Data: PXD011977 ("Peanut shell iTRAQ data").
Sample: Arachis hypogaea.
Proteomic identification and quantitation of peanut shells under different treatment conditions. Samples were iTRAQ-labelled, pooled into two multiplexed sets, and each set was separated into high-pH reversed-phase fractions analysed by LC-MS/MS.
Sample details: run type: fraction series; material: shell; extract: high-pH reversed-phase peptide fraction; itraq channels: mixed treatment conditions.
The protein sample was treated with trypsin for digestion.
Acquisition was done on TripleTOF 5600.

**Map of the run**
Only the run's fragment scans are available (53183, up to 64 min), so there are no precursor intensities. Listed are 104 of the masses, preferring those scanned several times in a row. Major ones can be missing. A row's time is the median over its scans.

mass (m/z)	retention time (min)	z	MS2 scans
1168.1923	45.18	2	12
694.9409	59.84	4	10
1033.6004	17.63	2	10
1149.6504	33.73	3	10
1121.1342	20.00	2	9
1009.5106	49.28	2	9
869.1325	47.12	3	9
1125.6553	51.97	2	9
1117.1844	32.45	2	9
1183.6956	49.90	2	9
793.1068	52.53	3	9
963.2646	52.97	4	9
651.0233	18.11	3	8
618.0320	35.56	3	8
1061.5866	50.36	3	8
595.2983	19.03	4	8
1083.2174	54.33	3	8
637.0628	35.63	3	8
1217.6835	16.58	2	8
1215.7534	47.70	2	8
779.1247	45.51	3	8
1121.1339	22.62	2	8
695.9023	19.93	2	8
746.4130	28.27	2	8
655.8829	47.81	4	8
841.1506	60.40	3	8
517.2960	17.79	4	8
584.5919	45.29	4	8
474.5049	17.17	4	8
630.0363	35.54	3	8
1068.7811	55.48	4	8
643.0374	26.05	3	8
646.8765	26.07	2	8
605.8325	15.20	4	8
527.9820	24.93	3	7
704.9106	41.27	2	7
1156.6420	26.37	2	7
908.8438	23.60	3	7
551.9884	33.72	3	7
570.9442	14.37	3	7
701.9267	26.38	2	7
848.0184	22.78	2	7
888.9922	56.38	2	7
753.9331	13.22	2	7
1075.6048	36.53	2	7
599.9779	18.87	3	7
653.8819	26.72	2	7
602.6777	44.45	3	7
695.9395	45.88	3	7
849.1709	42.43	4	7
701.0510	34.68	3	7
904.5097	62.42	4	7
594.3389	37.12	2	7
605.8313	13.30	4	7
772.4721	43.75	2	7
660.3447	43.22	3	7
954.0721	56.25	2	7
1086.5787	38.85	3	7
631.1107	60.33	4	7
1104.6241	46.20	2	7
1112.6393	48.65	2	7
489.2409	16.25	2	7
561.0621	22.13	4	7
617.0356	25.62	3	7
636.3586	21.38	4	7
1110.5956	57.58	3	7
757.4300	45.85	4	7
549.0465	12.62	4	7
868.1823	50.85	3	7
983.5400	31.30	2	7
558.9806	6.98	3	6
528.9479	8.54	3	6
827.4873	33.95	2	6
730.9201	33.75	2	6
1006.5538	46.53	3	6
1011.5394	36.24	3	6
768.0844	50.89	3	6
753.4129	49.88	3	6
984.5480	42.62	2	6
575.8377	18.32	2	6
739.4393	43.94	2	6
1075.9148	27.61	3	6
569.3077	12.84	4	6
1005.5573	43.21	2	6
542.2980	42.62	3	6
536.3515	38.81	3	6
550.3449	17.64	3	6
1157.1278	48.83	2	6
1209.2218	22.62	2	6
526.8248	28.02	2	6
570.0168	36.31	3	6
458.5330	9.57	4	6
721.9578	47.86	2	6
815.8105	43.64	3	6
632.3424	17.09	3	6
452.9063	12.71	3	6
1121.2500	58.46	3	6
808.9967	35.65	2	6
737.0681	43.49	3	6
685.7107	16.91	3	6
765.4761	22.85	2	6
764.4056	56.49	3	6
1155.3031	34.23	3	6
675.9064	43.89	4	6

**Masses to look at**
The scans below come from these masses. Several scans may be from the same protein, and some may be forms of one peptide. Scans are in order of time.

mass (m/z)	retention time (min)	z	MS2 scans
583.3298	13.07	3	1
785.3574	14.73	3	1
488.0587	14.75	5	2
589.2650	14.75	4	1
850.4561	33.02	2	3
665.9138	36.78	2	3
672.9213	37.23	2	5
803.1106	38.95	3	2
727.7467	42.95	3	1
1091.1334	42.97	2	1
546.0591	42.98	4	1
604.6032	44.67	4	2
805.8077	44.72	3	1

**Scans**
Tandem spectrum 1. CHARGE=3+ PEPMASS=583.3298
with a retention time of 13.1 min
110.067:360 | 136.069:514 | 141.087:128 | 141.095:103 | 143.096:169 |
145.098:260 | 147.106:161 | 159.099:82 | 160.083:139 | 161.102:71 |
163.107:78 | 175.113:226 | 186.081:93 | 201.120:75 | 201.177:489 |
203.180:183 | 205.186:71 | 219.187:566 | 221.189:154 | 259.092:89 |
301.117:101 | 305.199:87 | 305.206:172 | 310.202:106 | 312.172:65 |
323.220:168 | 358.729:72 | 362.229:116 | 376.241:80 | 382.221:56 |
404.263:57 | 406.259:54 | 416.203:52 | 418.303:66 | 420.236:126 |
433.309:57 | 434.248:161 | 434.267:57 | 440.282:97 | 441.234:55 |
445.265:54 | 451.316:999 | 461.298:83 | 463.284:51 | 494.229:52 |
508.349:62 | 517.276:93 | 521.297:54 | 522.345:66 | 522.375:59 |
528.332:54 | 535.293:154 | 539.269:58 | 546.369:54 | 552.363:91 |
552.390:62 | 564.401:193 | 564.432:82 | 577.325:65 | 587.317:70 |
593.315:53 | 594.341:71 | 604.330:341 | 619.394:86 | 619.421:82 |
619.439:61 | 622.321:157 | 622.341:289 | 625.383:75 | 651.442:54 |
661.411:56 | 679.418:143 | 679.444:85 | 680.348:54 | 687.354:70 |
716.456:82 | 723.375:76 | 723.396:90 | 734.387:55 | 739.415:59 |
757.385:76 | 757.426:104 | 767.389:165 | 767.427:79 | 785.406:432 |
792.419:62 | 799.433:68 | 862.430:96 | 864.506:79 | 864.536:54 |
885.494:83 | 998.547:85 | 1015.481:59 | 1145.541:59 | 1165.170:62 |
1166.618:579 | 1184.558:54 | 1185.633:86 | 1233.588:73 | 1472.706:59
Proposed sequence: (itraq8)-ETSYVNADIK(itraq8) (almost certain, 99%)
Ion assignments: 406.259 = a1, 433.309 = y1-H2O, 434.248 = b1, 451.316 = y1, 535.293 = b2, 564.401 = y2, 577.325 = parent-H2O^3, 594.341 = a3, 604.330 = b3-H2O, 622.341 = b3, 661.411 = y3-H2O, 679.418 = y3, 767.389 = b4-H2O, 785.406 = b4, 864.506 = y5, 1184.558 = b8

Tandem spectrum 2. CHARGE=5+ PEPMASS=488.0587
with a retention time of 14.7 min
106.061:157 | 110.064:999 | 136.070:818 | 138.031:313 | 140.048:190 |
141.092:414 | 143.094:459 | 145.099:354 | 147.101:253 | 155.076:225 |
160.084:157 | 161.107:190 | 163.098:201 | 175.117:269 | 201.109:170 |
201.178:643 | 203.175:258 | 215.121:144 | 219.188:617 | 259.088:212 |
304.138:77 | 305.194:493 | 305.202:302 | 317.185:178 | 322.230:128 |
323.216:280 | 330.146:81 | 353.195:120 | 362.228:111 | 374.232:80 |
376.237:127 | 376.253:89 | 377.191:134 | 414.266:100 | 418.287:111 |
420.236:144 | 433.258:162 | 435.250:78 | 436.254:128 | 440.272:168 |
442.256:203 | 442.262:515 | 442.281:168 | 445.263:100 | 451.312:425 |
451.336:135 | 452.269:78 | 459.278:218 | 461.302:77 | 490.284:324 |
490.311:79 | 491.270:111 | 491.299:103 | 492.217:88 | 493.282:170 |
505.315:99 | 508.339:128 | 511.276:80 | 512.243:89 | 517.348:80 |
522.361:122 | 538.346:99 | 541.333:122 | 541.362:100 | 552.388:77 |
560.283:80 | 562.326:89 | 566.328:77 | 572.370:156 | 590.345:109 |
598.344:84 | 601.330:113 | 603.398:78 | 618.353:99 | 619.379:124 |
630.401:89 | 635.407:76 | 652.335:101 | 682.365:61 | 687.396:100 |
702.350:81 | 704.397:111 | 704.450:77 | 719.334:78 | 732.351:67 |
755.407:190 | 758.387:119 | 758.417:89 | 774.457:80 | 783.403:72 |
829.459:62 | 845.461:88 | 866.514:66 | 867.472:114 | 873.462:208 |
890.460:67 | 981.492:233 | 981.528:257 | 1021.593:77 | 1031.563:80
Proposed sequence: (itraq8)-HVYYPGLPSHPEHQLAMR (highly likely, 90%)
Ion assignments: 175.117 = y1, 377.191 = y3, 490.284 = y4, 511.276 = b6^2, 541.333 = b2, 704.397 = b3, 755.407 = y6, 867.472 = b4, 981.492 = y8

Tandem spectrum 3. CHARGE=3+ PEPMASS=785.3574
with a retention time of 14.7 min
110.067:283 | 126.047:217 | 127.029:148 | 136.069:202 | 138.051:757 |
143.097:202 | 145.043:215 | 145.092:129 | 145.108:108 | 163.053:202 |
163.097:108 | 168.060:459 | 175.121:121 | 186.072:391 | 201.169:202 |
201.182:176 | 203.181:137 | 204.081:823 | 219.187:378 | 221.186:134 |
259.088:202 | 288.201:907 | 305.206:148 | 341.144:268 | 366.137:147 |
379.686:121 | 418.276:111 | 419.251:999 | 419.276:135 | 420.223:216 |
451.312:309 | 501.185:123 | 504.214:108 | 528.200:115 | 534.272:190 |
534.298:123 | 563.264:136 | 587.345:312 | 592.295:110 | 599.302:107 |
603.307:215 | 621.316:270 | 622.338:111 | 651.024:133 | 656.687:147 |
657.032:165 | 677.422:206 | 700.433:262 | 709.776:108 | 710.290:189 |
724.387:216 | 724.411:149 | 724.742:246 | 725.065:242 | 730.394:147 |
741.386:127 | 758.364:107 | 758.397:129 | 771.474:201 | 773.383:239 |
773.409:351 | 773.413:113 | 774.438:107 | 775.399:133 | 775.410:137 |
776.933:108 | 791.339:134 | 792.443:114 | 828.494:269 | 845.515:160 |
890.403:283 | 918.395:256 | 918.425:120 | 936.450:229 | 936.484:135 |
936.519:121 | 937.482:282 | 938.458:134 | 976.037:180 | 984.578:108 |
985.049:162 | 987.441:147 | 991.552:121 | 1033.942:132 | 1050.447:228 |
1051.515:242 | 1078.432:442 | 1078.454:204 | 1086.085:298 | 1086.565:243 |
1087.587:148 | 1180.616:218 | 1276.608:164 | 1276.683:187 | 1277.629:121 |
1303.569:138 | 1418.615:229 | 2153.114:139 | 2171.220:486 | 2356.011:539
Proposed sequence: (itraq8)-DNSHC(cam)C(cam)PQDYPIC(cam)DIR (almost certain, 98%)
Ion assignments: 175.121 = y1, 288.201 = y2, 379.686 = b4^2, 534.272 = b2, 563.264 = y4, 603.307 = b3-H2O, 621.316 = b3, 709.776 = b9^2, 710.290 = y11-NH3^2, 758.364 = b4, 773.409 = y6, 890.403 = a5, 918.395 = b5, 936.450 = y7, 1078.432 = b6, 1276.608 = y10, 1303.569 = b8, 1418.615 = y11-H2O

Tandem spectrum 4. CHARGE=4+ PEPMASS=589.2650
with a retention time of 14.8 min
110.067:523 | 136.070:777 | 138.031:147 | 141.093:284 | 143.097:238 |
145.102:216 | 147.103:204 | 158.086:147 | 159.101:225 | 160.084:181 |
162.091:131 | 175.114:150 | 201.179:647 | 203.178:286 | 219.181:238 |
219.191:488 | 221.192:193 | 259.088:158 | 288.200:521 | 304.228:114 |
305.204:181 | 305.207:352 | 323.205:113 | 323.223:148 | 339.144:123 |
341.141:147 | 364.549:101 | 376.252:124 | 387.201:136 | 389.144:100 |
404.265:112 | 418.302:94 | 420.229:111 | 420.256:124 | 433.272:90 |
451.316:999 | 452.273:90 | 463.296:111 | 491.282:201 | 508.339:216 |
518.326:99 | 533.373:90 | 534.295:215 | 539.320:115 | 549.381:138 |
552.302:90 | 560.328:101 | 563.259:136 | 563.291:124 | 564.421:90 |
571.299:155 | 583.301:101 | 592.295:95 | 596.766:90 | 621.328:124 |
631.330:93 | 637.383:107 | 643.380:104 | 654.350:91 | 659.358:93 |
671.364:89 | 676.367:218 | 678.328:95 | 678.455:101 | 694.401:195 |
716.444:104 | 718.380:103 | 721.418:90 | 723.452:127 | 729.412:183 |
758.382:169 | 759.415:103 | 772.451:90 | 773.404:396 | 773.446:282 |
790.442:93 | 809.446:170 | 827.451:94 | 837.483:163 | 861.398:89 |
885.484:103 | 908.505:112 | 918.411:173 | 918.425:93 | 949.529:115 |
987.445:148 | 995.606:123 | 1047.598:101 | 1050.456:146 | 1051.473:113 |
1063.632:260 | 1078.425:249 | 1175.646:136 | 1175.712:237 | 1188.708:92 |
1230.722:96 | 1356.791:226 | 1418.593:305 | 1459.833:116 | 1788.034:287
Same neutral mass as scan 3, at another charge and at about the same time. The peaks in common include that scan's b5, b6, y2, y4 and y6.
Proposed sequence: (itraq8)-DNSHC(cam)C(cam)PQDYPIC(cam)DIR (highly likely, 90%)
Ion assignments: 288.200 = y2, 387.201 = y6^2, 563.259 = y4, 758.382 = b4, 773.404 = y6, 918.411 = b5, 1051.473 = y8, 1078.425 = b6, 1418.593 = b9

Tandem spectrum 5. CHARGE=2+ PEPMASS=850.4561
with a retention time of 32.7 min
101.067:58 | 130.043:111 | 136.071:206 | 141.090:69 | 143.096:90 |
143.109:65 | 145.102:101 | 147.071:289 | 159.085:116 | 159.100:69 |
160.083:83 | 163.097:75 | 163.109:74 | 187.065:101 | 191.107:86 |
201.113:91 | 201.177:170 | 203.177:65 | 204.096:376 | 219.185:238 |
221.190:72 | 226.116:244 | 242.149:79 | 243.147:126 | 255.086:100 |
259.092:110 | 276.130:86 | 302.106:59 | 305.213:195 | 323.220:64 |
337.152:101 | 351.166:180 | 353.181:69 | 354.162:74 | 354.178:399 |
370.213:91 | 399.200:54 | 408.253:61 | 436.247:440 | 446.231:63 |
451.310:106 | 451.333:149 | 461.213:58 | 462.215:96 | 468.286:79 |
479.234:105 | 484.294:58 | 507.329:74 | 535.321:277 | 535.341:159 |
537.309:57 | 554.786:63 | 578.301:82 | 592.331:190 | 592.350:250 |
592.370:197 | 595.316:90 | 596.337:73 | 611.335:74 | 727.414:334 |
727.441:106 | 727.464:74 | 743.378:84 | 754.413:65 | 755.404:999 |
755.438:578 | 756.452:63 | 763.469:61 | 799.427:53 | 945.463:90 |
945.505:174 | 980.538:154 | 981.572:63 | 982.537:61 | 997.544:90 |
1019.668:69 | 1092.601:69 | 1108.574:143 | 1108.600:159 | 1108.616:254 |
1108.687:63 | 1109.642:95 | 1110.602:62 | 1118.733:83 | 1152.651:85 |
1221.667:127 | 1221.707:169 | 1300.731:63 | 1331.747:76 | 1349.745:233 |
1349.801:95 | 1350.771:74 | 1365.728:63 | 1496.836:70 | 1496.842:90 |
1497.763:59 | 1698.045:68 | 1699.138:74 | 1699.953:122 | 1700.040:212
Proposed sequence: (itraq8)-MVGYPQQLQFGQ (almost certain, 99%)
Ion assignments: 204.096 = y2, 305.213 = whole tag, 351.166 = y3, 354.178 = internal PQQ, 408.253 = a1, 436.247 = b1, 461.213 = y4-H2O, 479.234 = y4, 507.329 = a2, 535.321 = b2, 592.350 = b3, 595.316 = internal PQQLQ, 727.414 = a4, 755.404 = b4, 945.463 = y8, 1108.574 = b7, 1221.667 = b8, 1349.745 = b9

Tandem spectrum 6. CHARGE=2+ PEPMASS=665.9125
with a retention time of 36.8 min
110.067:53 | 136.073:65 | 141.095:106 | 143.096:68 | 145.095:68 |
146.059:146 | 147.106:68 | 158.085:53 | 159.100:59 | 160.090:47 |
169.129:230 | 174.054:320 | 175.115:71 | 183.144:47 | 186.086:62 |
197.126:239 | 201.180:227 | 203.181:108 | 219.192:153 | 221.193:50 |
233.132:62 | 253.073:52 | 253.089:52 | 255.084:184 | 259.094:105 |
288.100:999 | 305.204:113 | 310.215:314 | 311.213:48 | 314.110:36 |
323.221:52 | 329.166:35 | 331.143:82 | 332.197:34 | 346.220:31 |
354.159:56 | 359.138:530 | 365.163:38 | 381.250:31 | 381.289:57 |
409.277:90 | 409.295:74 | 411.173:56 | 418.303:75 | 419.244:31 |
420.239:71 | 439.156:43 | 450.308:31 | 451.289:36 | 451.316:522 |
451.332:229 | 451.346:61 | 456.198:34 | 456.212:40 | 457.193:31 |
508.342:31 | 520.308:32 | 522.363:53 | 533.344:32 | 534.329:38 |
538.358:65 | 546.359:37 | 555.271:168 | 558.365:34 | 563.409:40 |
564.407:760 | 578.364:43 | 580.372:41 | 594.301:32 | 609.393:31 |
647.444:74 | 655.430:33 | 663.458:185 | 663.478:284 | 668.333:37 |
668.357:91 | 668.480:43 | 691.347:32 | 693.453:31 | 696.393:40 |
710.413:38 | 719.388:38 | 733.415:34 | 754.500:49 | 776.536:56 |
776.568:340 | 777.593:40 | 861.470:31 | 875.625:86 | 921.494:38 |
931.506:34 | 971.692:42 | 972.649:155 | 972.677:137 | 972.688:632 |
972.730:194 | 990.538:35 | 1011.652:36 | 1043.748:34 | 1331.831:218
Proposed sequence: (ac)-MNAPVLVLK(itraq8) (almost certain, 99%)
Ion assignments: 288.100 = b2, 310.215 = internal PVL, 331.143 = a3, 359.138 = b3, 381.250 = internal APVL, 439.156 = b4-NH3, 451.316 = y1, 456.198 = b4, 522.363 = y7^2, 564.407 = y2, 663.478 = y3, 668.333 = b6, 776.568 = y4, 875.625 = y5, 972.677 = y6

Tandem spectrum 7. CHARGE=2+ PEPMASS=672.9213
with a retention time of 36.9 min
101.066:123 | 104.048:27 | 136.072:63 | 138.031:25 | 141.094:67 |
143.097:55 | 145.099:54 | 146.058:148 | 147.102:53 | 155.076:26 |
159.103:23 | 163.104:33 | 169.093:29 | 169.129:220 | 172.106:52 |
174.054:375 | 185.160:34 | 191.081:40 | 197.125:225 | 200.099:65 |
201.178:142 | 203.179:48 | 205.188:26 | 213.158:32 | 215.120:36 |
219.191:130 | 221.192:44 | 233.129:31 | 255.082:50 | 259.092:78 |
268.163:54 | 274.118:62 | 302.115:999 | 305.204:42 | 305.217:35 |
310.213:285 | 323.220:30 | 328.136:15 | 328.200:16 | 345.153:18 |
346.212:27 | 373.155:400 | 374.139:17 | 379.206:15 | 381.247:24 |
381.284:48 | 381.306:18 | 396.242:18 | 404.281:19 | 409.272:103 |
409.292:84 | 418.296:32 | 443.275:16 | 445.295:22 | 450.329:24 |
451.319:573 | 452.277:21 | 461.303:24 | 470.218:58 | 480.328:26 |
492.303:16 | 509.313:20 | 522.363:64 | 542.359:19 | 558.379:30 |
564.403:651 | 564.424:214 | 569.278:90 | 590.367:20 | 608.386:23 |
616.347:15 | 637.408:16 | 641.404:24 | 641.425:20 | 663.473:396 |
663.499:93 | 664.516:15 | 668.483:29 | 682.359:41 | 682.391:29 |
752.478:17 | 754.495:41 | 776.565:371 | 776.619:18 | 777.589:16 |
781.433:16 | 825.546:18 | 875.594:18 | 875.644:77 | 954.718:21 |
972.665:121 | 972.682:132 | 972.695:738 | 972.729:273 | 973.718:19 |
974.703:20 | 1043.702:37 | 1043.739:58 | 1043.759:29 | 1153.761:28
Proposed sequence: (ac)-MQAPVLVLK(itraq8) (almost certain, 99%)
Ion assignments: 274.118 = a2, 302.115 = b2, 310.213 = internal PVL, 345.153 = a3, 373.155 = b3, 451.319 = y1, 522.363 = y7^2, 564.403 = y2, 569.278 = b5, 663.473 = y3, 682.359 = b6, 776.565 = y4, 781.433 = b7, 972.682 = y6, 1043.702 = y7

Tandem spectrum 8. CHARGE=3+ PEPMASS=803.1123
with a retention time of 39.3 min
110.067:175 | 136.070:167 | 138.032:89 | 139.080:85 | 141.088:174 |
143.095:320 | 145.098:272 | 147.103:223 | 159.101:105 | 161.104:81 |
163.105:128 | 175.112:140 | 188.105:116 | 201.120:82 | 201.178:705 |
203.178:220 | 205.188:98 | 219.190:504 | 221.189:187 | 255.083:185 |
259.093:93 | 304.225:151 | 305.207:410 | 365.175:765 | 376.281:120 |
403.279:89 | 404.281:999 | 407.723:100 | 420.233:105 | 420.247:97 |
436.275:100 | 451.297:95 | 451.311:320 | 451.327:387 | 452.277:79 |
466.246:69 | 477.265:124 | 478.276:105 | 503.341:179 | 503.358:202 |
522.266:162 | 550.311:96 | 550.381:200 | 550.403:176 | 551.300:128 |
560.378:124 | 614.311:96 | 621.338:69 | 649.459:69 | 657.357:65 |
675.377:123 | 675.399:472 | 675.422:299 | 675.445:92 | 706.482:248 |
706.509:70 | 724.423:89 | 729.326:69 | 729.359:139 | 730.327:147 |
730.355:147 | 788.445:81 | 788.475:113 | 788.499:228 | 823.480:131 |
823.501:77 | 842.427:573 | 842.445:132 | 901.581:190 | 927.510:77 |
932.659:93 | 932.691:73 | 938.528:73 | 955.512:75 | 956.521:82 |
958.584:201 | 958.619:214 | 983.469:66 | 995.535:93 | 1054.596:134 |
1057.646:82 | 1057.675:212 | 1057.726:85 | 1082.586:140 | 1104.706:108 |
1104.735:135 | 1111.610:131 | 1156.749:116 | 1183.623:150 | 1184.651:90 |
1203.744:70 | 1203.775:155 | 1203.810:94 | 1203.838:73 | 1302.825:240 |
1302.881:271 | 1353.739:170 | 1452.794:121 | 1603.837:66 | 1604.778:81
Proposed sequence: (itraq8)-DGHDLLVGLTSGDVYSVSLR (almost certain, 99%)
Ion assignments: 365.175 = b4^2, 420.233 = b1, 477.265 = b2, 614.311 = b3, 729.359 = b4, 823.480 = y7, 842.427 = b5, 842.445 = b14^2, 955.512 = b6, 956.521 = b6 M+1, 995.535 = y9, 1054.596 = b7, 1111.610 = b8, 1452.794 = y14

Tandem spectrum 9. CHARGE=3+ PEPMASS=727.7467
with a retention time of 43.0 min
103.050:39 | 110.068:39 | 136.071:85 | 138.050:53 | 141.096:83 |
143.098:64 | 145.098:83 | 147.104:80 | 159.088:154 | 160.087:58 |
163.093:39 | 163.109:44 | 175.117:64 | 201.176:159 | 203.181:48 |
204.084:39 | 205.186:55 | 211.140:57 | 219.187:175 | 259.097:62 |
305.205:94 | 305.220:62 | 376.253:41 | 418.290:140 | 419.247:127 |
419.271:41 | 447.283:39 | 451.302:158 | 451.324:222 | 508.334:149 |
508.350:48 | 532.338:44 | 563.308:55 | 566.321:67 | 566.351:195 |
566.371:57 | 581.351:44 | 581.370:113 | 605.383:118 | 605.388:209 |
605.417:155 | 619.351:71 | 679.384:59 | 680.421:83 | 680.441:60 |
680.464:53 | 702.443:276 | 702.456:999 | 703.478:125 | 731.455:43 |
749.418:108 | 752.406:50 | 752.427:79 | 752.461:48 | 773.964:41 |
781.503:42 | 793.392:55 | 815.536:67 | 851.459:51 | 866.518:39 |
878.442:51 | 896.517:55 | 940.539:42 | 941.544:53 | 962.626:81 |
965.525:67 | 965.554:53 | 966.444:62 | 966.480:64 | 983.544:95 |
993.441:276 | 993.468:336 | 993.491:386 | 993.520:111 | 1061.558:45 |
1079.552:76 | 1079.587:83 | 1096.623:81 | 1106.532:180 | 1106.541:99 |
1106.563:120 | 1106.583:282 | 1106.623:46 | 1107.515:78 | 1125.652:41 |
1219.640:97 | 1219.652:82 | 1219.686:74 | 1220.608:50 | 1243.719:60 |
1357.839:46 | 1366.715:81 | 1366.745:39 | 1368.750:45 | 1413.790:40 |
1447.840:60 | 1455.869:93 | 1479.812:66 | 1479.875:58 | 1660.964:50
Proposed sequence: (itraq8)-NSGWEDLIFIPPGK(itraq8) (almost certain, 99%)
Ion assignments: 451.324 = y1, 508.334 = y2, 563.308 = b3, 605.388 = y3, 702.443 = y4, 815.536 = y5, 878.442 = b5, 993.468 = b6, 1106.541 = b7, 1219.640 = b8, 1366.715 = b9, 1479.812 = b10
Probably co-isolated: (itraq8)-AAVNALQHQPIVNAVIDGDDIIYR/4 at m/z 728.16, with 679.384 = y5, 1079.552 = y9, 1447.840 = b11, 1660.964 = b13

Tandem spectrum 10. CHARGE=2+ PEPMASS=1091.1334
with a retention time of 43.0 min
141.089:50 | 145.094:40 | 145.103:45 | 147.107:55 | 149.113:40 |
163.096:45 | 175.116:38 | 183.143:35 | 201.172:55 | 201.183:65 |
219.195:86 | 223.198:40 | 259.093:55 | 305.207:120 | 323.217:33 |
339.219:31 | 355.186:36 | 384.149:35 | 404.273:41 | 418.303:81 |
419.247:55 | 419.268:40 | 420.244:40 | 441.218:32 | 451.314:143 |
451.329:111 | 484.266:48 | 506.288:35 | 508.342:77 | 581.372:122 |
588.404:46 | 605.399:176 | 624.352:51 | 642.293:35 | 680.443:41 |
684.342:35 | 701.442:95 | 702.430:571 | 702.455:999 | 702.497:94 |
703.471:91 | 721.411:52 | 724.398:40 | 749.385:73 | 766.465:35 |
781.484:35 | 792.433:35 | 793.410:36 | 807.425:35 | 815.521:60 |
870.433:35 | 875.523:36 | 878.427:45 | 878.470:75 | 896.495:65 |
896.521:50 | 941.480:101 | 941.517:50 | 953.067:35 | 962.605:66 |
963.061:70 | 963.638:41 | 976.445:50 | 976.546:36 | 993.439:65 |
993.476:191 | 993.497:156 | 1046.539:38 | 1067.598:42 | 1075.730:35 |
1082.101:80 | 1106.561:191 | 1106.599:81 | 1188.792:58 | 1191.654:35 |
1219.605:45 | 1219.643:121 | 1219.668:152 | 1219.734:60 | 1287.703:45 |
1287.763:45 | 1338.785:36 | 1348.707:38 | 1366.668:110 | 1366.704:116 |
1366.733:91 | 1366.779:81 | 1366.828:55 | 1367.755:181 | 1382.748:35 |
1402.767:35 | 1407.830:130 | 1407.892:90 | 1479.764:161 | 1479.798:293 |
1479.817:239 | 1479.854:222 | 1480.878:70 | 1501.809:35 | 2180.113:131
Same neutral mass as scan 9, in a different charge state and at about the same time. Recurring here: that scan's b7, b8, b9, y1, y2, y3, y4 and y5.
Proposed sequence: (itraq8)-NSGWEDLIFIPPGK(itraq8) (almost certain, 99%)
Ion assignments: 419.247 = b1, 451.314 = y1, 506.288 = b2, 508.342 = y2, 605.399 = y3, 702.455 = y4, 749.385 = b4, 815.521 = y5, 878.427 = b5, 962.605 = y6, 976.445 = b6-NH3, 993.476 = b6, 1082.101 = parent-H2O^2, 1106.561 = b7, 1188.792 = y8, 1219.643 = b8, 1348.707 = b9-H2O, 1366.704 = b9, 1479.764 = b10

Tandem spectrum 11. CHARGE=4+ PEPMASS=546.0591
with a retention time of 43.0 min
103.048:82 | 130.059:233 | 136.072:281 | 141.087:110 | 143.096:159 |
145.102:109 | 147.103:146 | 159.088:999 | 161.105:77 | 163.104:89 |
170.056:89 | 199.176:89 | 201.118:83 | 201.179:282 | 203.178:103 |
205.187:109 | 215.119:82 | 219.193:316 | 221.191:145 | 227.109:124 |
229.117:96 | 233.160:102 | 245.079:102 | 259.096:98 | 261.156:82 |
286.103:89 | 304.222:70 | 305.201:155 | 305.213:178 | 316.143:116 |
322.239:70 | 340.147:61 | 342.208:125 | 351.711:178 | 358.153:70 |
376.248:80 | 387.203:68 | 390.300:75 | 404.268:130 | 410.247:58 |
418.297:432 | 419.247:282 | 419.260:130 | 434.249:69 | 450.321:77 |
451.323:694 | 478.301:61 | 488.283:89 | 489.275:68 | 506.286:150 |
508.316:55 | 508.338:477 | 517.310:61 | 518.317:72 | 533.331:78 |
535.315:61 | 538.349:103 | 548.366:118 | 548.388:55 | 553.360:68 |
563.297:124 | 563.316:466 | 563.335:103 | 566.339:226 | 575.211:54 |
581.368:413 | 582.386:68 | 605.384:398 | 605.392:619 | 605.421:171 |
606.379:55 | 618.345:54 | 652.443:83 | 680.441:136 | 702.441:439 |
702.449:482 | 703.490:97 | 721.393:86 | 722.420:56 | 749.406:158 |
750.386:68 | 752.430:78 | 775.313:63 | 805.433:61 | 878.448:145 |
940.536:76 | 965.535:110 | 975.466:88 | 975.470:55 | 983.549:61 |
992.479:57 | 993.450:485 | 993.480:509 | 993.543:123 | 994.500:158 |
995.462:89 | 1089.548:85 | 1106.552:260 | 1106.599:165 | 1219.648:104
Same neutral mass as scan 9, in a different charge state and at about the same time. The peaks in common include scan 9's b5, b6, b7, b8, y1, y2, y3 and y4.
Proposed sequence: (itraq8)-NSGWEDLIFIPPGK(itraq8) (almost certain, 99%)
Ion assignments: 305.213 = whole tag, 342.208 = internal DLI, 419.260 = b1, 451.323 = y1, 478.301 = a2, 488.283 = b2-H2O, 489.275 = b2-NH3, 506.286 = b2, 508.338 = y2, 535.315 = a3, 538.349 = y7^2, 563.316 = b3, 605.392 = y3, 702.449 = y4, 749.406 = b4, 878.448 = b5, 975.466 = b6-H2O, 993.450 = b6, 1106.552 = b7, 1219.648 = b8

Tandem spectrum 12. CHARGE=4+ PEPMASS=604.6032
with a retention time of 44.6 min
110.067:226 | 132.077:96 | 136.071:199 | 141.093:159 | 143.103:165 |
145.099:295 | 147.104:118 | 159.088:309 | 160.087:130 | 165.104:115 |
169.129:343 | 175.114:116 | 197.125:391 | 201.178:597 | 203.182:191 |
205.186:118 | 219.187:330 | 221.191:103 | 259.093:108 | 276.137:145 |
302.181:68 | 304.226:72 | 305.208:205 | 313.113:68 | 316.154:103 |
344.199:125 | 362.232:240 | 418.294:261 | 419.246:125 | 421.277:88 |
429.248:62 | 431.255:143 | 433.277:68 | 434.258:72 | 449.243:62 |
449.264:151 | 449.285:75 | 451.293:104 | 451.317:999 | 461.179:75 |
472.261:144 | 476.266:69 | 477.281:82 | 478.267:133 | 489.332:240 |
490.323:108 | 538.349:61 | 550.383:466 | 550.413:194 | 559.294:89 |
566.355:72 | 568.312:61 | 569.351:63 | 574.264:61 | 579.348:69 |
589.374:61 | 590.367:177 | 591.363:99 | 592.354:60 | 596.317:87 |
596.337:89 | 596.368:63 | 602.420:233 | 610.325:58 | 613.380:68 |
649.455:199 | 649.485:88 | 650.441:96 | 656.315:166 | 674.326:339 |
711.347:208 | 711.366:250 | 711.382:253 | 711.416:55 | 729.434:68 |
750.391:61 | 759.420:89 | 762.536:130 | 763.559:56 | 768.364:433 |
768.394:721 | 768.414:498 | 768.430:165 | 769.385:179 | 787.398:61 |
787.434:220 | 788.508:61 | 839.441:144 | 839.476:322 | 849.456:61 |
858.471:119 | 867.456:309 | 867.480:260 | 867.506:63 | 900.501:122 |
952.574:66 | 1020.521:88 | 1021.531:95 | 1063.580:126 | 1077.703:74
Proposed sequence: (itraq8)-GSFDGVPVFQSDLLVVK(itraq8) (almost certain, 99%)
Ion assignments: 316.154 = internal SDL, 344.199 = internal PVF, 362.232 = b1, 421.277 = a2, 431.255 = b2-H2O, 449.264 = b2, 451.317 = y1, 550.383 = y2, 596.337 = b3, 649.455 = y3, 711.366 = b4, 762.536 = y4, 768.394 = b5, 849.456 = b6-H2O, 867.456 = b6, 1063.580 = b8, 1077.703 = y7

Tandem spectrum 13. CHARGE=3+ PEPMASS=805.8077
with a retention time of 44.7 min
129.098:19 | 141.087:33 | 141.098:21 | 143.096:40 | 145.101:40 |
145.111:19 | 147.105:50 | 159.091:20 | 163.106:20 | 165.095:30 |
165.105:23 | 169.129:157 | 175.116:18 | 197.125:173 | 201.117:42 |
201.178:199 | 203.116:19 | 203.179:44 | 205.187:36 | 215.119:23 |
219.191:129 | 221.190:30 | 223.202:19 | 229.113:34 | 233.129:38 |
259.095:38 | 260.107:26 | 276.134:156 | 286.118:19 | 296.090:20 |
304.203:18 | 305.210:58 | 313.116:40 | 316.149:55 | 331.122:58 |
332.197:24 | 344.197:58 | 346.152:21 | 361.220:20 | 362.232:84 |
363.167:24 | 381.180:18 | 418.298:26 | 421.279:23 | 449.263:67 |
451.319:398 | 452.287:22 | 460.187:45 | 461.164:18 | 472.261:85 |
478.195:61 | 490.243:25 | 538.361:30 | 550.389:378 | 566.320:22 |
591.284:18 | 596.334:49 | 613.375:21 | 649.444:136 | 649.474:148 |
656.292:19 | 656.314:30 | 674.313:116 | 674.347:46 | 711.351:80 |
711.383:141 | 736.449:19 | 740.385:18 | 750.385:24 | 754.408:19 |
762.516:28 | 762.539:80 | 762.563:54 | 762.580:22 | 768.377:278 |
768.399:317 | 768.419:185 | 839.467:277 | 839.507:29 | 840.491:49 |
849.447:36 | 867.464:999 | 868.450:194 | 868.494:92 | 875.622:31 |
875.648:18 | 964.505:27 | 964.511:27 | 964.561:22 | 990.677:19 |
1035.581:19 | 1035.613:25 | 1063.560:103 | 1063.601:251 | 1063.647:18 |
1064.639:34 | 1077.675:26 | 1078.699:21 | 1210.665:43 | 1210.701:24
Same neutral mass as scan 12, in a different charge state and at about the same time. The peaks in common include that scan's b4, b5, b6, b8, y1, y2, y3 and y4.
Proposed sequence: (itraq8)-GSFDGVPVFQSDLLVVK(itraq8) (almost certain, 99%)
Ion assignments: 305.210 = whole tag, 313.116 = internal QSD-H2O, 316.149 = internal SDL, 331.122 = internal QSD, 344.197 = internal PVF, 362.232 = b1, 363.167 = internal FQS, 421.279 = a2, 449.263 = b2, 451.319 = y1, 478.195 = internal FQSD, 550.389 = y2, 596.334 = b3, 649.444 = y3, 674.313 = internal PVFQSD, 711.351 = b4, 740.385 = a5, 750.385 = b5-H2O, 762.539 = y4, 768.377 = b5, 849.447 = b6-H2O, 867.464 = b6, 875.622 = y5, 964.505 = b7, 1063.560 = b8, 1077.675 = y7

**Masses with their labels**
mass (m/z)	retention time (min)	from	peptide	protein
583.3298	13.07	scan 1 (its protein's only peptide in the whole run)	(itraq8)-ETSYVNADIK(itraq8)	Peptidase metallopeptidase domain-containing protein (A0A445D8S8) (rests on one peptide)
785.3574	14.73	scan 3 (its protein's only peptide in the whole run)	(itraq8)-DNSHC(cam)C(cam)PQDYPIC(cam)DIR	Cysteine proteinase (A0A445CC66) (rests on one peptide)
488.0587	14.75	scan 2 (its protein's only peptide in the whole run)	(itraq8)-HVYYPGLPSHPEHQLAMR	plant cystathionine gamma-synthase (A0A444ZQ45) (rests on one peptide)
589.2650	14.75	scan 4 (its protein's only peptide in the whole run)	(itraq8)-DNSHC(cam)C(cam)PQDYPIC(cam)DIR	Cysteine proteinase (A0A445CC66) (rests on one peptide)
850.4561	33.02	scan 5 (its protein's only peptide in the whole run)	(itraq8)-MVGYPQQLQFGQ	AIG1-type G domain-containing protein (A0A445AGV1) (rests on one peptide)
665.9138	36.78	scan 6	(ac)-MNAPVLVLK(itraq8)	T-complex protein 1 subunit gamma (A0A444YY87)
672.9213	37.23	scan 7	(ac)-MQAPVLVLK(itraq8)	a variant or close relative of T-complex protein 1 subunit gamma (A0A444YY87)
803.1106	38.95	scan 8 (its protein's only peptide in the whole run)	(itraq8)-DGHDLLVGLTSGDVYSVSLR	Uncharacterized protein (A0A445CIW5) (rests on one peptide)
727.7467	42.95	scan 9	(itraq8)-NSGWEDLIFIPPGK(itraq8)	Protein TIC 22, chloroplastic (A0A445CB82)
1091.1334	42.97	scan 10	(itraq8)-NSGWEDLIFIPPGK(itraq8)	Protein TIC 22, chloroplastic (A0A445CB82)
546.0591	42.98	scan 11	(itraq8)-NSGWEDLIFIPPGK(itraq8)	Protein TIC 22, chloroplastic (A0A445CB82)
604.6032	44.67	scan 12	(itraq8)-GSFDGVPVFQSDLLVVK(itraq8)	Protein TIC 22, chloroplastic (A0A445CB82)
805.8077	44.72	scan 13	(itraq8)-GSFDGVPVFQSDLLVVK(itraq8)	Protein TIC 22, chloroplastic (A0A445CB82)

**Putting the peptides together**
- Scans 6 and 7: 2 peptides of T-complex protein 1 subunit gamma (Ahy_B05g074222, A0A444YY87) or of its close relatives.
- Scans 9, 10, 11, 12 and 13: 2 peptides of Protein TIC 22, chloroplastic (Ahy_A07g034235, A0A445CB82). These scans cover residues 181-197 and 251-264 of its 275 residues.